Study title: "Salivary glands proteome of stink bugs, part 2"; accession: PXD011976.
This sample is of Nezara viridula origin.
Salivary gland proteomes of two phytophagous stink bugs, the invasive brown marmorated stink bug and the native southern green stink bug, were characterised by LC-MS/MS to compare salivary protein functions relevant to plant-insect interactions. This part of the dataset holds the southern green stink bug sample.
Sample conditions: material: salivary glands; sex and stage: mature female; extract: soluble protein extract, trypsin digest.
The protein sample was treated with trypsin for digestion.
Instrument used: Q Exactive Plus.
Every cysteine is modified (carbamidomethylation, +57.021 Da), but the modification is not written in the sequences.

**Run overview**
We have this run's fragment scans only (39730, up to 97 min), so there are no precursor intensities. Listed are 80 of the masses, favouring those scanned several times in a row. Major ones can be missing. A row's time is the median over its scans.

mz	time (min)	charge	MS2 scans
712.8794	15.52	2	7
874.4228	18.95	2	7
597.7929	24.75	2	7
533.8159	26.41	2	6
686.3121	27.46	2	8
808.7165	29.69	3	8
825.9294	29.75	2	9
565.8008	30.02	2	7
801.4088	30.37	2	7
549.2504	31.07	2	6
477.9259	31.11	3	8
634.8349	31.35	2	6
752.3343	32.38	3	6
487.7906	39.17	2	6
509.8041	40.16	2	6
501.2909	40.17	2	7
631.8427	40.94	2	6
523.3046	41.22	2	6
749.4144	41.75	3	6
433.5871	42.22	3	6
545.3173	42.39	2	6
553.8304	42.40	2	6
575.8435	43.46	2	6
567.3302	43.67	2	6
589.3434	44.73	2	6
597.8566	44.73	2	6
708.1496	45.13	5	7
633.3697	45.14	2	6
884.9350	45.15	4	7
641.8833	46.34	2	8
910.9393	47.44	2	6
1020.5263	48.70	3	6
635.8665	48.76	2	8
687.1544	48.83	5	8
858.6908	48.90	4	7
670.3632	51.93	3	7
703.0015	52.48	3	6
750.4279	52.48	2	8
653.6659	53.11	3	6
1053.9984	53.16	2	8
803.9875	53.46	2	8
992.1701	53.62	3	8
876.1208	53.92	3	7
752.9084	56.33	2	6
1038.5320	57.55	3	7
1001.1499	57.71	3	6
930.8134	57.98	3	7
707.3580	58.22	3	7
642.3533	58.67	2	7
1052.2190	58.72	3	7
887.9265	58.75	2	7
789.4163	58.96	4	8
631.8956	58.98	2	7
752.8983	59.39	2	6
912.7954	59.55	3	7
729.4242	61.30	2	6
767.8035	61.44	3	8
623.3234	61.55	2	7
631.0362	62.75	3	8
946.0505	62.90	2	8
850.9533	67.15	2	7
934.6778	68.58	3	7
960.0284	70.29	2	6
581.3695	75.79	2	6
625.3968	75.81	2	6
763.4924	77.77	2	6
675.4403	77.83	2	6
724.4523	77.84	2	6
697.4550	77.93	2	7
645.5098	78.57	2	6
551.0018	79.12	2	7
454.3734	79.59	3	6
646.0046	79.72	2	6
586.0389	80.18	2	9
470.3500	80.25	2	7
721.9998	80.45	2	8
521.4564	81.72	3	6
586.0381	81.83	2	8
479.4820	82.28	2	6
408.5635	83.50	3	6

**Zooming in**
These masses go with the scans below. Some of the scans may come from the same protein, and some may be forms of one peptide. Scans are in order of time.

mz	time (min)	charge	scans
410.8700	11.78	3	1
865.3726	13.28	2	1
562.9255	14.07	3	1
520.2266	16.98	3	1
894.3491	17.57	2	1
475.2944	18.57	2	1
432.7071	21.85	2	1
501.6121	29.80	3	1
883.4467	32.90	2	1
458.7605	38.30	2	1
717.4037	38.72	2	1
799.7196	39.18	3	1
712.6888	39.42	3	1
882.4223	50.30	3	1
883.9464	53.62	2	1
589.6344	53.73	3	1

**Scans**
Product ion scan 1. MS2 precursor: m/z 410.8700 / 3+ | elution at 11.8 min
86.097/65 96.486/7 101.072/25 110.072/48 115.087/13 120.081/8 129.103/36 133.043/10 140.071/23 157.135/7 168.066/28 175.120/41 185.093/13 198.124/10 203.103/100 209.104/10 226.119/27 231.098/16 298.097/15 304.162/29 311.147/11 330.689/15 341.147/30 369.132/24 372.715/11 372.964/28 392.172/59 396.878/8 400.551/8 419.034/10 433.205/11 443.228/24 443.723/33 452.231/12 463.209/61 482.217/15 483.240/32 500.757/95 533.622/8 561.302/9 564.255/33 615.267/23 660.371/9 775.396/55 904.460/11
Peptide call: TEPQDVKEER - 0.99
Protein: Uncharacterized protein (NEZAVI_LOCUS235, A0A9P0GWJ9)
Peak assignments: Q immonium at 101.07, y1 at 175.12, a2 at 203.10, b2 at 231.10, y2 at 304.16, y5++ at 330.69, internal PQD at 341.15, y3 at 433.21, y7-H2O++ at 443.23, y7-NH3++ at 443.72, y7++ at 452.23, y8++ at 500.76, y4 at 561.30, y5 at 660.37, y6 at 775.40
Probably co-isolated: LAHCPSTAGCR [z=3] - y3 at 392.17, y4 at 463.21, b4 at 482.22, y5 at 564.26

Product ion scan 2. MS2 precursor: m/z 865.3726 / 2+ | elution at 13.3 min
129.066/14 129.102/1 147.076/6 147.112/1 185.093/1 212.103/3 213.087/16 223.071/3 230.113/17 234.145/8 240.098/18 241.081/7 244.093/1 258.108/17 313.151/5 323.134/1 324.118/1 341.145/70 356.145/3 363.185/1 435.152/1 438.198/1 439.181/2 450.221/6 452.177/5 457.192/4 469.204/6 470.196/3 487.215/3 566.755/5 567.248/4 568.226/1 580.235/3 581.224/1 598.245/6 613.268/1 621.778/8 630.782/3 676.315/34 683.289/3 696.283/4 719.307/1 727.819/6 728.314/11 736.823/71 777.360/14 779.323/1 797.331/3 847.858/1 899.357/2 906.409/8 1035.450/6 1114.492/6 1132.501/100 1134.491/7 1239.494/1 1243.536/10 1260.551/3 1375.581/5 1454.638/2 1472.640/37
Peptide call: EQPDQPEETPESESK - 0.99
Protein: Uncharacterized protein (NEZAVI_LOCUS235, A0A9P0GWJ9)
Peak assignments: y1-H2O at 129.10, y1 at 147.11, internal PD-CO at 185.09, internal PD at 213.09, a2 at 230.11, y2 at 234.15, b2-H2O at 240.10, b2-NH3 at 241.08, internal DQ at 244.09, b2 at 258.11, internal QPD at 341.15, internal PEE at 356.15, y3 at 363.19, internal PDQP at 438.20, y4 at 450.22, b4-H2O at 452.18, internal PEET at 457.19, internal QPDQ at 469.20, b4 at 470.20, y10++ at 566.76, b5-H2O at 580.24, b5-NH3 at 581.22, b5 at 598.25, y11-H2O++ at 621.78, y11++ at 630.78, y6 at 676.32, internal PEETPE at 683.29, internal PDQPEE at 696.28, y13-H2O++ at 727.82, y13-NH3++ at 728.31, y13++ at 736.82, y7 at 777.36, y8 at 906.41, y9 at 1035.45, y10-H2O at 1114.49, y10 at 1132.50, y11-NH3 at 1243.54, y11 at 1260.55, y12 at 1375.58, y13-H2O at 1454.64, y13 at 1472.64

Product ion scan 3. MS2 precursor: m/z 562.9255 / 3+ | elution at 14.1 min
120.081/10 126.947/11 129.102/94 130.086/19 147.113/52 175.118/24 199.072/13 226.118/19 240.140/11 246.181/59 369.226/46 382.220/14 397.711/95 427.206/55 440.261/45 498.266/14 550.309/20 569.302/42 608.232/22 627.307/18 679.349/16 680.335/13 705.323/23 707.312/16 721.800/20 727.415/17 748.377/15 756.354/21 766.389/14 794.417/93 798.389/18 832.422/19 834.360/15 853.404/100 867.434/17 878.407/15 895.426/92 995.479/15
Peptide call: KEGFENEPEEHDVK - 0.99
Protein: Uncharacterized protein (NEZAVI_LOCUS235, A0A9P0GWJ9)
Peak assignments: F immonium at 120.08, y1-H2O at 129.10, y1-NH3 at 130.09, y1 at 147.11, y2 at 246.18, y7++ at 427.21, y4 at 498.27, internal PEEHD at 608.23, y5 at 627.31, b6 at 705.32, y6 at 756.35, b7 at 834.36, y7 at 853.40

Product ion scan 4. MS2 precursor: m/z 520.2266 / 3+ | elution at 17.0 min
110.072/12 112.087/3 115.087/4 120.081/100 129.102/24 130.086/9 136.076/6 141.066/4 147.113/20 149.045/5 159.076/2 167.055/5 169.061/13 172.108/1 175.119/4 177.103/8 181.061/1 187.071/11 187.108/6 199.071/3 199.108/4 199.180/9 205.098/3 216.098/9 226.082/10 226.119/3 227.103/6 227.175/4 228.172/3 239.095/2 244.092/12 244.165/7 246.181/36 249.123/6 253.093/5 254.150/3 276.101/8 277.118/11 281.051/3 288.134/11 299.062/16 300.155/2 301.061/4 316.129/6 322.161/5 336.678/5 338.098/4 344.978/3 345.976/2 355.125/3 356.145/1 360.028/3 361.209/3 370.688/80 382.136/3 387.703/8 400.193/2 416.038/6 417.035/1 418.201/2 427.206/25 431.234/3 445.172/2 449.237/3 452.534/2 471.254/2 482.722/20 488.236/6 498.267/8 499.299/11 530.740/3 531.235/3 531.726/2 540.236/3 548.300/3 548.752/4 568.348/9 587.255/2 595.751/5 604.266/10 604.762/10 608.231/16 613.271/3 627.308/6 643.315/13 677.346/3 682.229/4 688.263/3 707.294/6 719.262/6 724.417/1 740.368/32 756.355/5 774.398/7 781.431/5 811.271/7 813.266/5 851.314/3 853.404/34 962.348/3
Compared with scan 3, this peptide measures about 128.10 Da lighter. Recurring here: that scan's y1, y2, y4, y5, y6, y7 and y7++.
Peptide call: EGFENEPEEHDVK - 0.99
Protein: Uncharacterized protein (NEZAVI_LOCUS235, A0A9P0GWJ9)
Peak assignments: H immonium at 110.07, F immonium at 120.08, y1-H2O at 129.10, y1-NH3 at 130.09, y1 at 147.11, a2 at 159.08, b2-H2O at 169.06, internal GF-CO at 177.10, b2 at 187.07, internal EP-CO at 199.11, internal GF at 205.10, internal EN-CO at 216.10, internal EN-H2O at 226.08, internal EP at 227.10, y2-H2O at 228.17, internal EN at 244.09, y2 at 246.18, internal FE-CO at 249.12, internal HD at 253.09, internal FE at 277.12, b3-H2O at 316.13, internal EPE at 356.15, y3 at 361.21, internal EHD at 382.14, y7-H2O++ at 418.20, y7++ at 427.21, b4-H2O at 445.17, y8-H2O++ at 482.72, y4 at 498.27, y9-NH3++ at 540.24, y9++ at 548.75, y10-H2O++ at 604.27, y10-NH3++ at 604.76, internal PEEHD at 608.23, y10++ at 613.27, y5 at 627.31, b6-H2O at 688.26, y6 at 756.36, y7 at 853.40
Probably co-isolated: EGIPPDQQR [z=2] - y1 at 175.12, b3 at 300.16, y3 at 431.23, y5 at 643.32, y6 at 740.37

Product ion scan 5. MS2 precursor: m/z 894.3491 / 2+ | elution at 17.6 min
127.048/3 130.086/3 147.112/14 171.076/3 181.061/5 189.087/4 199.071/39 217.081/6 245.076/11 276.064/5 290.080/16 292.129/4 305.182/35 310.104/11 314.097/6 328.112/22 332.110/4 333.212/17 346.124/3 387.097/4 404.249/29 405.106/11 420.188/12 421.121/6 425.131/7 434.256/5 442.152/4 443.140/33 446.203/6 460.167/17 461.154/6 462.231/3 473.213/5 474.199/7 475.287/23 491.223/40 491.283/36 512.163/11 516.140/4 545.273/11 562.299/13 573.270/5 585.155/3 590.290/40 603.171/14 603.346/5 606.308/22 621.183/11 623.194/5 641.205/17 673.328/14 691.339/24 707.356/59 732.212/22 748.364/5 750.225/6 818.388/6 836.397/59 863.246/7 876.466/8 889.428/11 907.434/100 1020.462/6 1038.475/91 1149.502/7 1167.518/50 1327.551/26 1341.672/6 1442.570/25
Peptide call: ESEDCEMAETN[Deamidated]GTSVK - 0.99
Protein: Uncharacterized protein (NEZAVI_LOCUS235, A0A9P0GWJ9)
Peak assignments: y1-NH3 at 130.09, y1 at 147.11, a2 at 189.09, b2-H2O at 199.07, b2 at 217.08, internal ED at 245.08, internal DC at 276.06, internal CE at 290.08, internal SED-H2O at 314.10, b3-H2O at 328.11, internal SED at 332.11, y3 at 333.21, b3 at 346.12, internal EDC-H2O at 387.10, internal EDC at 405.11, internal CEM at 421.12, y4 at 434.26, b4-H2O at 443.14, b4 at 461.15, y5 at 491.28, b5-H2O at 603.17, y6 at 606.31, b5 at 621.18, y7 at 707.36, b6-H2O at 732.21, b6 at 750.23, y8-H2O at 818.39, y8 at 836.40, b7-H2O at 863.25, y9-H2O at 889.43, y9 at 907.43, y10-H2O at 1020.46, y10 at 1038.48, y11-H2O at 1149.50, y11 at 1167.52, y12 at 1327.55, y13 at 1442.57

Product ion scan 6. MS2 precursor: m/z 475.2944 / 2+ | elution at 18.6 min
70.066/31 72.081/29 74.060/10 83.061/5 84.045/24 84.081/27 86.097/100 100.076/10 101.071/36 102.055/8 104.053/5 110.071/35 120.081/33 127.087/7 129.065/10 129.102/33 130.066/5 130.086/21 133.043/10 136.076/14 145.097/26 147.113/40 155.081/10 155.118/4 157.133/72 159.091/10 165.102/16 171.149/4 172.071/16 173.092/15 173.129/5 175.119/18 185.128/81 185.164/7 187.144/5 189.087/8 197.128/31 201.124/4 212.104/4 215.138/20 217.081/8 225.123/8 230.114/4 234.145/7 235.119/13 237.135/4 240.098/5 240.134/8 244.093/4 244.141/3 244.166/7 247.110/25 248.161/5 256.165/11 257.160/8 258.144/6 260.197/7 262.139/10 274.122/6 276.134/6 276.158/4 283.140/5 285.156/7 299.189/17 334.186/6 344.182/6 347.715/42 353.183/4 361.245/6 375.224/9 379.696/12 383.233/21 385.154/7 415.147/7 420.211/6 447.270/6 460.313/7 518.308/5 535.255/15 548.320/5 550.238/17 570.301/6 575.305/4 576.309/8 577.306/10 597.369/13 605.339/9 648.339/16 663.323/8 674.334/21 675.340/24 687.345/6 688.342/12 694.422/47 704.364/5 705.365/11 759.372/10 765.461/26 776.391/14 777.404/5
Peptide call: ALAPHVLTK - 0.99
Protein: Uncharacterized protein (NEZAVI_LOCUS235, A0A9P0GWJ9)
Peak assignments: P immonium at 70.07, V immonium at 72.08, T immonium at 74.06, K-NH3 immonium at 84.08, L/I immonium at 86.10, H immonium at 110.07, y1-H2O at 129.10, y1-NH3 at 130.09, y1 at 147.11, a2 at 157.13, b2 at 185.13, internal LT-CO at 187.14, internal LT-H2O at 197.13, internal LT at 215.14, internal PH at 235.12, internal HV at 237.14, y2 at 248.16, b3 at 256.17, y5++ at 299.19, internal PHV at 334.19, y6++ at 347.72, y3 at 361.25, y7++ at 383.23, internal PHVL at 447.27, y4 at 460.31, internal PHVLT at 548.32, y5 at 597.37, y6 at 694.42, y7 at 765.46

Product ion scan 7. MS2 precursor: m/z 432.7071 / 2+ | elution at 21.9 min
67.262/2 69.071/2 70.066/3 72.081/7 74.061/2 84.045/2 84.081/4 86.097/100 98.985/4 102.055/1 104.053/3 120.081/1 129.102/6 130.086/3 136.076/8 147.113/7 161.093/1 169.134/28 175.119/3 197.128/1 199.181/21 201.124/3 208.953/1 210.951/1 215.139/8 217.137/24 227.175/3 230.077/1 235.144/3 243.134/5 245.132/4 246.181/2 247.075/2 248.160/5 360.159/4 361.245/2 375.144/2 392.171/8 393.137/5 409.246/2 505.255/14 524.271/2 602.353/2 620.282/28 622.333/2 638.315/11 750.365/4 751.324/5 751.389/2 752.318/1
Peptide call: LMDIGCR - 0.99
Protein: Uncharacterized protein (NEZAVI_LOCUS235, A0A9P0GWJ9)
Peak assignments: L/I immonium at 86.10, M immonium at 104.05, y1 at 175.12, a2 at 217.14, b2 at 245.13, internal MD at 247.08, b3 at 360.16, y3-NH3 at 375.14, y3 at 392.17, y4 at 505.26, y5 at 620.28, y6 at 751.32

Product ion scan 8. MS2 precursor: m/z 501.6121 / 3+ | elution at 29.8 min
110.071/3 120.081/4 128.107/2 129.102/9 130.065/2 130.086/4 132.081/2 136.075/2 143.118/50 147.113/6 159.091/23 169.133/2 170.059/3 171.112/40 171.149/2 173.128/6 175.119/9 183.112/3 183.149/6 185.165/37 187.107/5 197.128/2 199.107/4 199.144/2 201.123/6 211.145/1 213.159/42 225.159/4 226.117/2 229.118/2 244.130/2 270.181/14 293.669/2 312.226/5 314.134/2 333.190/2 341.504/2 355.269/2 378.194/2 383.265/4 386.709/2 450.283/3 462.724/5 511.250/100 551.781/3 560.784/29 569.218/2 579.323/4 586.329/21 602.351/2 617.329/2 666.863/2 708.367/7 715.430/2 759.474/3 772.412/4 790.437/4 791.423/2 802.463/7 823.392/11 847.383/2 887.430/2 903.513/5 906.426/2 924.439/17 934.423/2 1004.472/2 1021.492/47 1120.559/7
Peptide call: AVVIVPTDEEFKR - 0.99
Protein: Uncharacterized protein (NEZAVI_LOCUS235, A0A9P0GWJ9)
Peak assignments: F immonium at 120.08, a2 at 143.12, internal VP-CO at 169.13, b2 at 171.11, internal VV-CO at 171.15, y1 at 175.12, internal VI-CO at 185.17, internal VP at 197.13, internal PT at 199.11, internal VV at 199.14, internal VI at 213.16, b3 at 270.18, internal VVI at 312.23, internal PTD at 314.13, a4 at 355.27, b4 at 383.27, y3 at 450.28, y7++ at 462.72, y8++ at 511.25, y9-H2O++ at 551.78, y9++ at 560.78, y4 at 579.32, y10++ at 617.33, y11++ at 666.86, y5 at 708.37, y6 at 823.39, y7-H2O at 906.43, y7 at 924.44, y8-NH3 at 1004.47, y8 at 1021.49, y9 at 1120.56

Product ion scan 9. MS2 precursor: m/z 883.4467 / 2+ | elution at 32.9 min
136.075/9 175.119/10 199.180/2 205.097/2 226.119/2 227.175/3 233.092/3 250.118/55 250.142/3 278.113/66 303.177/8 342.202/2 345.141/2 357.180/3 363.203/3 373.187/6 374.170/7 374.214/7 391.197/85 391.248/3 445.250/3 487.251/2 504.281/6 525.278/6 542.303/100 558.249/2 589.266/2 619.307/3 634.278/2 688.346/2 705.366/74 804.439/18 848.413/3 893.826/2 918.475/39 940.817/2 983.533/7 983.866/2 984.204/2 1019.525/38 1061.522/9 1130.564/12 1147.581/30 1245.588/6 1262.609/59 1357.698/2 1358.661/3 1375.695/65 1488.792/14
Peptide call: NYILDQTNVYPAAQR - 0.99
Protein: Uncharacterized protein (NEZAVI_LOCUS235, A0A9P0GWJ9)
Peak assignments: Y immonium at 136.08, y1 at 175.12, internal IL-CO at 199.18, internal IL at 227.18, a2 at 250.12, b2 at 278.11, y2 at 303.18, internal ILD at 342.20, internal DQT at 345.14, a3 at 363.20, b3-H2O at 373.19, b3-NH3 at 374.17, y3 at 374.21, b3 at 391.20, y4 at 445.25, b4-NH3 at 487.25, b4 at 504.28, y5-NH3 at 525.28, y5 at 542.30, b5 at 619.31, y12++ at 688.35, y6 at 705.37, y7 at 804.44, b7 at 848.41, y8 at 918.48, y9 at 1019.53, b9 at 1061.52, y10-NH3 at 1130.56, y10 at 1147.58, y11-NH3 at 1245.59, y11 at 1262.61, y12-NH3 at 1358.66, y12 at 1375.70

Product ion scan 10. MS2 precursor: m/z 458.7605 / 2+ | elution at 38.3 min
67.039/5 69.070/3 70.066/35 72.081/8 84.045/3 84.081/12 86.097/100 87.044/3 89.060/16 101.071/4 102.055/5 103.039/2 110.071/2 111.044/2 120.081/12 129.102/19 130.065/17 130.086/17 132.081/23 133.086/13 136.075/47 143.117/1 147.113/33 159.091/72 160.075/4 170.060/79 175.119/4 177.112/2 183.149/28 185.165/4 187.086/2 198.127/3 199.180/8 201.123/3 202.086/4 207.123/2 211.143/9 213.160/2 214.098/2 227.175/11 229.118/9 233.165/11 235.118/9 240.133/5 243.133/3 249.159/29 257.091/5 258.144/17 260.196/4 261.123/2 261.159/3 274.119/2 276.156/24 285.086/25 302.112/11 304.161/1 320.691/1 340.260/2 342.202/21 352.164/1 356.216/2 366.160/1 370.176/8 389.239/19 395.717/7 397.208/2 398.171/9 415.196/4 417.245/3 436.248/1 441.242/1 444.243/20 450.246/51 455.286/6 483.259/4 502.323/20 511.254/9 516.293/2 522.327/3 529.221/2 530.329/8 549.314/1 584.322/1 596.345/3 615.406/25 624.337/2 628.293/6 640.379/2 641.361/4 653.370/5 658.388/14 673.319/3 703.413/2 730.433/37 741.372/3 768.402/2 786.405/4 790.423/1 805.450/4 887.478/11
Peptide call: WDILIEK - 0.99
Protein: Uncharacterized protein (NEZAVI_LOCUS235, A0A9P0GWJ9)
Peak assignments: E-H2O immonium at 84.05, K-NH3 immonium at 84.08, L/I immonium at 86.10, E immonium at 102.06, y1-H2O at 129.10, y1-NH3 at 130.09, y1 at 147.11, W immonium at 159.09, y2-H2O at 258.14, a2 at 274.12, y2 at 276.16, b2 at 302.11, internal ILI at 340.26, internal DIL at 342.20, internal LIE at 356.22, y3 at 389.24, b3 at 415.20, parent-NH3++ at 450.25, internal DILI at 455.29, y4 at 502.32, y5 at 615.41, b5 at 641.36, y6 at 730.43

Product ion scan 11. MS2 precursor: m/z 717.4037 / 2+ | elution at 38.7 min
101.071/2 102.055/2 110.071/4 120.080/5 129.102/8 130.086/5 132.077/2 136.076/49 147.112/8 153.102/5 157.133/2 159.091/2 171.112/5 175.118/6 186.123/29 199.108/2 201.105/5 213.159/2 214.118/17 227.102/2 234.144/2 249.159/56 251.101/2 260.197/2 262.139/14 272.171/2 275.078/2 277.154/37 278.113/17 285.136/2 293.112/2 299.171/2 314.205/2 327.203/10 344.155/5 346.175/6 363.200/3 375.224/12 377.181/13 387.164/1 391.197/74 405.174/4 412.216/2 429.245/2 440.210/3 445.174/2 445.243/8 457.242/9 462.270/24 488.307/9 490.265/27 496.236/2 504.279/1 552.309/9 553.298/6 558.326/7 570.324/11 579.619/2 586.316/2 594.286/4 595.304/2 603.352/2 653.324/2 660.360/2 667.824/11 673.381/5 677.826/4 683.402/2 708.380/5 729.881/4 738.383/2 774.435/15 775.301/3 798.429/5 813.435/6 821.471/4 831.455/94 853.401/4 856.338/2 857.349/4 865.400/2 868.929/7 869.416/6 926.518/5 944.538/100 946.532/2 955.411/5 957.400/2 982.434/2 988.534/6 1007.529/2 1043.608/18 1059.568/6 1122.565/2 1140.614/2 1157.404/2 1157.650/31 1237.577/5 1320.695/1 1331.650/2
Peptide call: LYNVIGTNALIDK - 0.99
Protein: Uncharacterized protein (NEZAVI_LOCUS235, A0A9P0GWJ9)
Peak assignments: y1-H2O at 129.10, y1-NH3 at 130.09, Y immonium at 136.08, y1 at 147.11, internal IG at 171.11, internal NV-CO at 186.12, internal VI at 213.16, internal NV at 214.12, a2 at 249.16, y2 at 262.14, b2 at 277.15, internal YN at 278.11, internal NAL at 299.17, internal NVI at 327.20, internal GTNA at 344.16, a3 at 363.20, y3 at 375.22, internal YNV at 377.18, b3 at 391.20, a4 at 462.27, y4 at 488.31, b4 at 490.27, y11-H2O++ at 570.32, b5 at 603.35, y6 at 673.38, y7 at 774.44, y8 at 831.46, y9 at 944.54, y10 at 1043.61, y11-NH3 at 1140.61, y11 at 1157.65

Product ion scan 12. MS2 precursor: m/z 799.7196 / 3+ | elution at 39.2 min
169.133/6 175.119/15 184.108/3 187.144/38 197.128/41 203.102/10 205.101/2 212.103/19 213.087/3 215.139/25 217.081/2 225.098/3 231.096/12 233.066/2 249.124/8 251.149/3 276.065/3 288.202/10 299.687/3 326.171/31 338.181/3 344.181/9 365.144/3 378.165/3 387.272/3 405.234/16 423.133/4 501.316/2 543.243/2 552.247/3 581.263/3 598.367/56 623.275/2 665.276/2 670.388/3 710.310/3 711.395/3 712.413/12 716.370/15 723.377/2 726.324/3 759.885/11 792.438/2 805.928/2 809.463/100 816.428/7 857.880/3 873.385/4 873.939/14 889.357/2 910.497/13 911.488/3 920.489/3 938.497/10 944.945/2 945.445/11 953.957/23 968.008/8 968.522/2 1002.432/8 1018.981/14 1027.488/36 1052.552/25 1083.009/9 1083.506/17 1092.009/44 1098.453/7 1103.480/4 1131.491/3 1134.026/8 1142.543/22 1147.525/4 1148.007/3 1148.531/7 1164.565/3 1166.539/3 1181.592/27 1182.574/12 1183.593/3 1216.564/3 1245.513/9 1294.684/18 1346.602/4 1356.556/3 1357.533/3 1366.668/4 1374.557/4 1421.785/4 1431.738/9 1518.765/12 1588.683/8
Peptide call: LTEFCDISHLENEPNPNVLR - 0.99
Protein: Uncharacterized protein (NEZAVI_LOCUS235, A0A9P0GWJ9)
Peak assignments: y1 at 175.12, internal PN-CO at 184.11, a2 at 187.14, b2-H2O at 197.13, internal TE-CO at 203.10, internal PN at 212.10, internal TE-H2O at 213.09, b2 at 215.14, internal SH at 225.10, internal TE at 231.10, internal HL at 251.15, internal CD at 276.07, y2 at 288.20, y5++ at 299.69, b3-H2O at 326.17, internal ISH at 338.18, b3 at 344.18, internal TEF at 378.17, y3 at 387.27, y7++ at 405.23, internal FCD at 423.13, y4 at 501.32, b9-H2O++ at 543.24, b9++ at 552.25, y5 at 598.37, y6 at 712.41, y12++ at 716.37, y13++ at 759.89, y7-NH3 at 792.44, y7 at 809.46, y14++ at 816.43, y15++ at 873.94, y8-H2O at 920.49, y8 at 938.50, y16-H2O++ at 944.95, y16-NH3++ at 945.45, y16++ at 953.96, y17-NH3++ at 1018.98, y17++ at 1027.49, y9 at 1052.55, y18-H2O++ at 1083.01, y18-NH3++ at 1083.51, y18++ at 1092.01, b9 at 1103.48, y19-NH3++ at 1134.03, y19++ at 1142.54, y10-NH3 at 1164.57, y10 at 1181.59, b10 at 1216.56, y11 at 1294.68, y12 at 1431.74, y13 at 1518.77, b13 at 1588.68

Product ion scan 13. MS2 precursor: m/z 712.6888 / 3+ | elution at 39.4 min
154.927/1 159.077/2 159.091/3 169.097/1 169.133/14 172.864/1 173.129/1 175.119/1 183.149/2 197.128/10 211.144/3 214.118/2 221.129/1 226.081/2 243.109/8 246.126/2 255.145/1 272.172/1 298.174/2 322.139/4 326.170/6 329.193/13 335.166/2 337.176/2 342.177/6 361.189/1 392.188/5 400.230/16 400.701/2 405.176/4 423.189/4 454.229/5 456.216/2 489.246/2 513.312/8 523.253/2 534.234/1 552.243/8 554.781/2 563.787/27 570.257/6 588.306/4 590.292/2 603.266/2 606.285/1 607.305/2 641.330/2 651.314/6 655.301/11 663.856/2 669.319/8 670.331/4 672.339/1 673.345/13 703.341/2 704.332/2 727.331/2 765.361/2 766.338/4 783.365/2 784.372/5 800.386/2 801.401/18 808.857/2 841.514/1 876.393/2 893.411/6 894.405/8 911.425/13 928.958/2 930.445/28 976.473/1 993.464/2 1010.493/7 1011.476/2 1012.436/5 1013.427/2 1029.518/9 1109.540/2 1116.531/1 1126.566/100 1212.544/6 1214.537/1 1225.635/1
Peptide call: TGYTFVNQVPVEQCIAGPR - 0.99
Protein: Uncharacterized protein (NEZAVI_LOCUS235, A0A9P0GWJ9)
Peak assignments: b2 at 159.08, internal VP-CO at 169.13, y1 at 175.12, internal VP at 197.13, internal VN at 214.12, internal NQ at 243.11, y2-NH3 at 255.15, y2 at 272.17, b3 at 322.14, internal PVE at 326.17, y3 at 329.19, y6++ at 337.18, internal VNQ at 342.18, internal FVN at 361.19, y4 at 400.23, b4-H2O at 405.18, b4 at 423.19, internal PVEQ at 454.23, internal FVNQ at 489.25, y5 at 513.31, b5-H2O at 552.24, y10-H2O++ at 554.78, y10++ at 563.79, b5 at 570.26, a6 at 641.33, b6-H2O at 651.31, b6 at 669.32, y6 at 673.35, b7-H2O at 765.36, b7-NH3 at 766.34, b7 at 783.37, y7-NH3 at 784.37, y7 at 801.40, b8-H2O at 893.41, b8-NH3 at 894.41, b8 at 911.43, y8 at 930.45, b9-NH3 at 993.46, b9 at 1010.49, y9 at 1029.52, y10-NH3 at 1109.54, y10 at 1126.57, y11 at 1225.64

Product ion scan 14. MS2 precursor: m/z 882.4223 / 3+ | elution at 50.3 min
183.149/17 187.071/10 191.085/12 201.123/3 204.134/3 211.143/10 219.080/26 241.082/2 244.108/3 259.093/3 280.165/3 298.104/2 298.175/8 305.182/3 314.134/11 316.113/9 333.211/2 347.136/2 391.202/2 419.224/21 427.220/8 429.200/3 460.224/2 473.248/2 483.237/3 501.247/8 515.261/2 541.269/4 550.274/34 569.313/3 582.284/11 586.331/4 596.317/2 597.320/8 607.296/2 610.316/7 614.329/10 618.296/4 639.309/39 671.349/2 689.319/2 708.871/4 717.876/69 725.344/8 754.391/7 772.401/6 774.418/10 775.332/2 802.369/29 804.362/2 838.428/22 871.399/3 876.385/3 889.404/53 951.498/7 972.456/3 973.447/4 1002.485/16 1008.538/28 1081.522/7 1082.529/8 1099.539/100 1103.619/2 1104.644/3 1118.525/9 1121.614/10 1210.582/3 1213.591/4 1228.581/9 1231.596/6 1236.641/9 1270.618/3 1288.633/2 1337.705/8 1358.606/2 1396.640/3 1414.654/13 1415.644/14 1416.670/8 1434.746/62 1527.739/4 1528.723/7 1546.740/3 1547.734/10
Peptide call: VGWSALGTSMQLGEEPLSYGYGGTGK - 0.99
Protein: Uncharacterized protein (NEZAVI_LOCUS235, A0A9P0GWJ9)
Peak assignments: internal PL-CO at 183.15, internal GE at 187.07, internal SM-CO at 191.09, internal LS at 201.12, y2 at 204.13, internal PL at 211.14, internal SM at 219.08, internal EE-H2O at 241.08, internal GW at 244.11, internal EE at 259.09, internal PLS-H2O at 280.17, internal GEE-H2O at 298.10, internal PLS at 298.18, y3 at 305.18, internal GEE at 316.11, internal SMQ at 347.14, y5 at 419.22, internal EPLS at 427.22, internal LGEE at 429.20, internal SMQL at 460.22, a5 at 473.25, b5-H2O at 483.24, b5 at 501.25, y11-H2O++ at 541.27, y11++ at 550.27, y6 at 582.28, a6 at 586.33, b6-H2O at 596.32, b6 at 614.33, y7 at 639.31, b7 at 671.35, b8-H2O at 754.39, b8 at 772.40, y8 at 802.37, y9-H2O at 871.40, y9 at 889.40, b10-H2O at 972.46, y10 at 1002.49, y11-H2O at 1081.52, y11-NH3 at 1082.53, y11 at 1099.54, b11 at 1118.53, y12-H2O at 1210.58, b12-H2O at 1213.59, y12 at 1228.58, b12 at 1231.60, b13-H2O at 1270.62, b13 at 1288.63, y14-H2O at 1396.64, y14 at 1414.65, y15 at 1527.74, b15-H2O at 1528.72, b15 at 1546.74

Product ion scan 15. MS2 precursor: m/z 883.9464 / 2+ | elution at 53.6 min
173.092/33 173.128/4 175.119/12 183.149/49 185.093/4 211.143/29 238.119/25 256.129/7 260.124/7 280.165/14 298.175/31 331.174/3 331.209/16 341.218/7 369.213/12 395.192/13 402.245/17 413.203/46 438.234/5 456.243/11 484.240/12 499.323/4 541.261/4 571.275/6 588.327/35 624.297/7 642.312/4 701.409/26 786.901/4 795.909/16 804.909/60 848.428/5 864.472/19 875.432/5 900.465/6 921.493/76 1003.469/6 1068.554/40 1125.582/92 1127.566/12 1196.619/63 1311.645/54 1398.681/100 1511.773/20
Peptide call: ASPLSDAGFGYIWAGVR - 0.99
Protein: Uncharacterized protein (NEZAVI_LOCUS235, A0A9P0GWJ9)
Peak assignments: y1 at 175.12, internal PL-CO at 183.15, internal SP at 185.09, internal PL at 211.14, b3-H2O at 238.12, b3 at 256.13, internal SPL-H2O at 280.17, internal SPL at 298.18, y3 at 331.21, a4 at 341.22, b4 at 369.21, y4 at 402.25, internal PLSD at 413.20, b5-H2O at 438.23, b5 at 456.24, internal PLSDA at 484.24, internal PLSDAG at 541.26, b6 at 571.28, y5 at 588.33, b7-H2O at 624.30, b7 at 642.31, y6 at 701.41, y15-H2O++ at 795.91, y15++ at 804.91, y16++ at 848.43, y7 at 864.47, parent-NH3++ at 875.43, y8 at 921.49, y9 at 1068.55, y10 at 1125.58, y11 at 1196.62, y12 at 1311.65, y13 at 1398.68, y14 at 1511.77

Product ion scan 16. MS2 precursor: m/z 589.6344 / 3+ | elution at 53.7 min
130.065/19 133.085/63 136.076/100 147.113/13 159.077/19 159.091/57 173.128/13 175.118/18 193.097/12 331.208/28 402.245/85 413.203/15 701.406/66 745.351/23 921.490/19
The same neutral mass as scan 15, at another charge and at about the same time. Shared peaks include scan 15's y1, y3, y4, y6 and y8.
Peptide call: ASPLSDAGFGYIWAGVR - 0.90
Protein: Uncharacterized protein (NEZAVI_LOCUS235, A0A9P0GWJ9)
Peak assignments: Y immonium at 136.08, b2 at 159.08, W immonium at 159.09, y1 at 175.12, y3 at 331.21, y4 at 402.25, internal PLSD at 413.20, y6 at 701.41, y8 at 921.49

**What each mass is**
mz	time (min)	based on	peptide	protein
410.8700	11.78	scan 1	TEPQDVKEER	Uncharacterized protein (A0A9P0GWJ9)
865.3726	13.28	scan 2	EQPDQPEETPESESK	Uncharacterized protein (A0A9P0GWJ9)
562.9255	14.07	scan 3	KEGFENEPEEHDVK	Uncharacterized protein (A0A9P0GWJ9)
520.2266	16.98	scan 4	EGFENEPEEHDVK	Uncharacterized protein (A0A9P0GWJ9)
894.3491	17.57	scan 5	ESEDCEMAETN[Deamidated]GTSVK	Uncharacterized protein (A0A9P0GWJ9)
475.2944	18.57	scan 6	ALAPHVLTK	Uncharacterized protein (A0A9P0GWJ9)
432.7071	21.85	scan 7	LMDIGCR	Uncharacterized protein (A0A9P0GWJ9)
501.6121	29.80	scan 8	AVVIVPTDEEFKR	Uncharacterized protein (A0A9P0GWJ9)
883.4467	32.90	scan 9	NYILDQTNVYPAAQR	Uncharacterized protein (A0A9P0GWJ9)
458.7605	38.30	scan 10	WDILIEK	Uncharacterized protein (A0A9P0GWJ9)
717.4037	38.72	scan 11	LYNVIGTNALIDK	Uncharacterized protein (A0A9P0GWJ9)
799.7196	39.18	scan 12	LTEFCDISHLENEPNPNVLR	Uncharacterized protein (A0A9P0GWJ9)
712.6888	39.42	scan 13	TGYTFVNQVPVEQCIAGPR	Uncharacterized protein (A0A9P0GWJ9)
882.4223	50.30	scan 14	VGWSALGTSMQLGEEPLSYGYGGTGK	Uncharacterized protein (A0A9P0GWJ9)
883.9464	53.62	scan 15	ASPLSDAGFGYIWAGVR	Uncharacterized protein (A0A9P0GWJ9)
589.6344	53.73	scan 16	ASPLSDAGFGYIWAGVR	Uncharacterized protein (A0A9P0GWJ9)

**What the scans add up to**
- Scans 1, 2, 3, 4, 5, 6, 7, 8, 9, 10, 11, 12, 13, 14, 15 and 16: 15 peptides of Uncharacterized protein (NEZAVI_LOCUS235, A0A9P0GWJ9). These scans cover residues 104-118, 166-195, 207-216, 279-295, 311-356, 413-421, 440-458, 494-506, 522-528, 536-542, 546-560 and 573-585 of its 971 residues.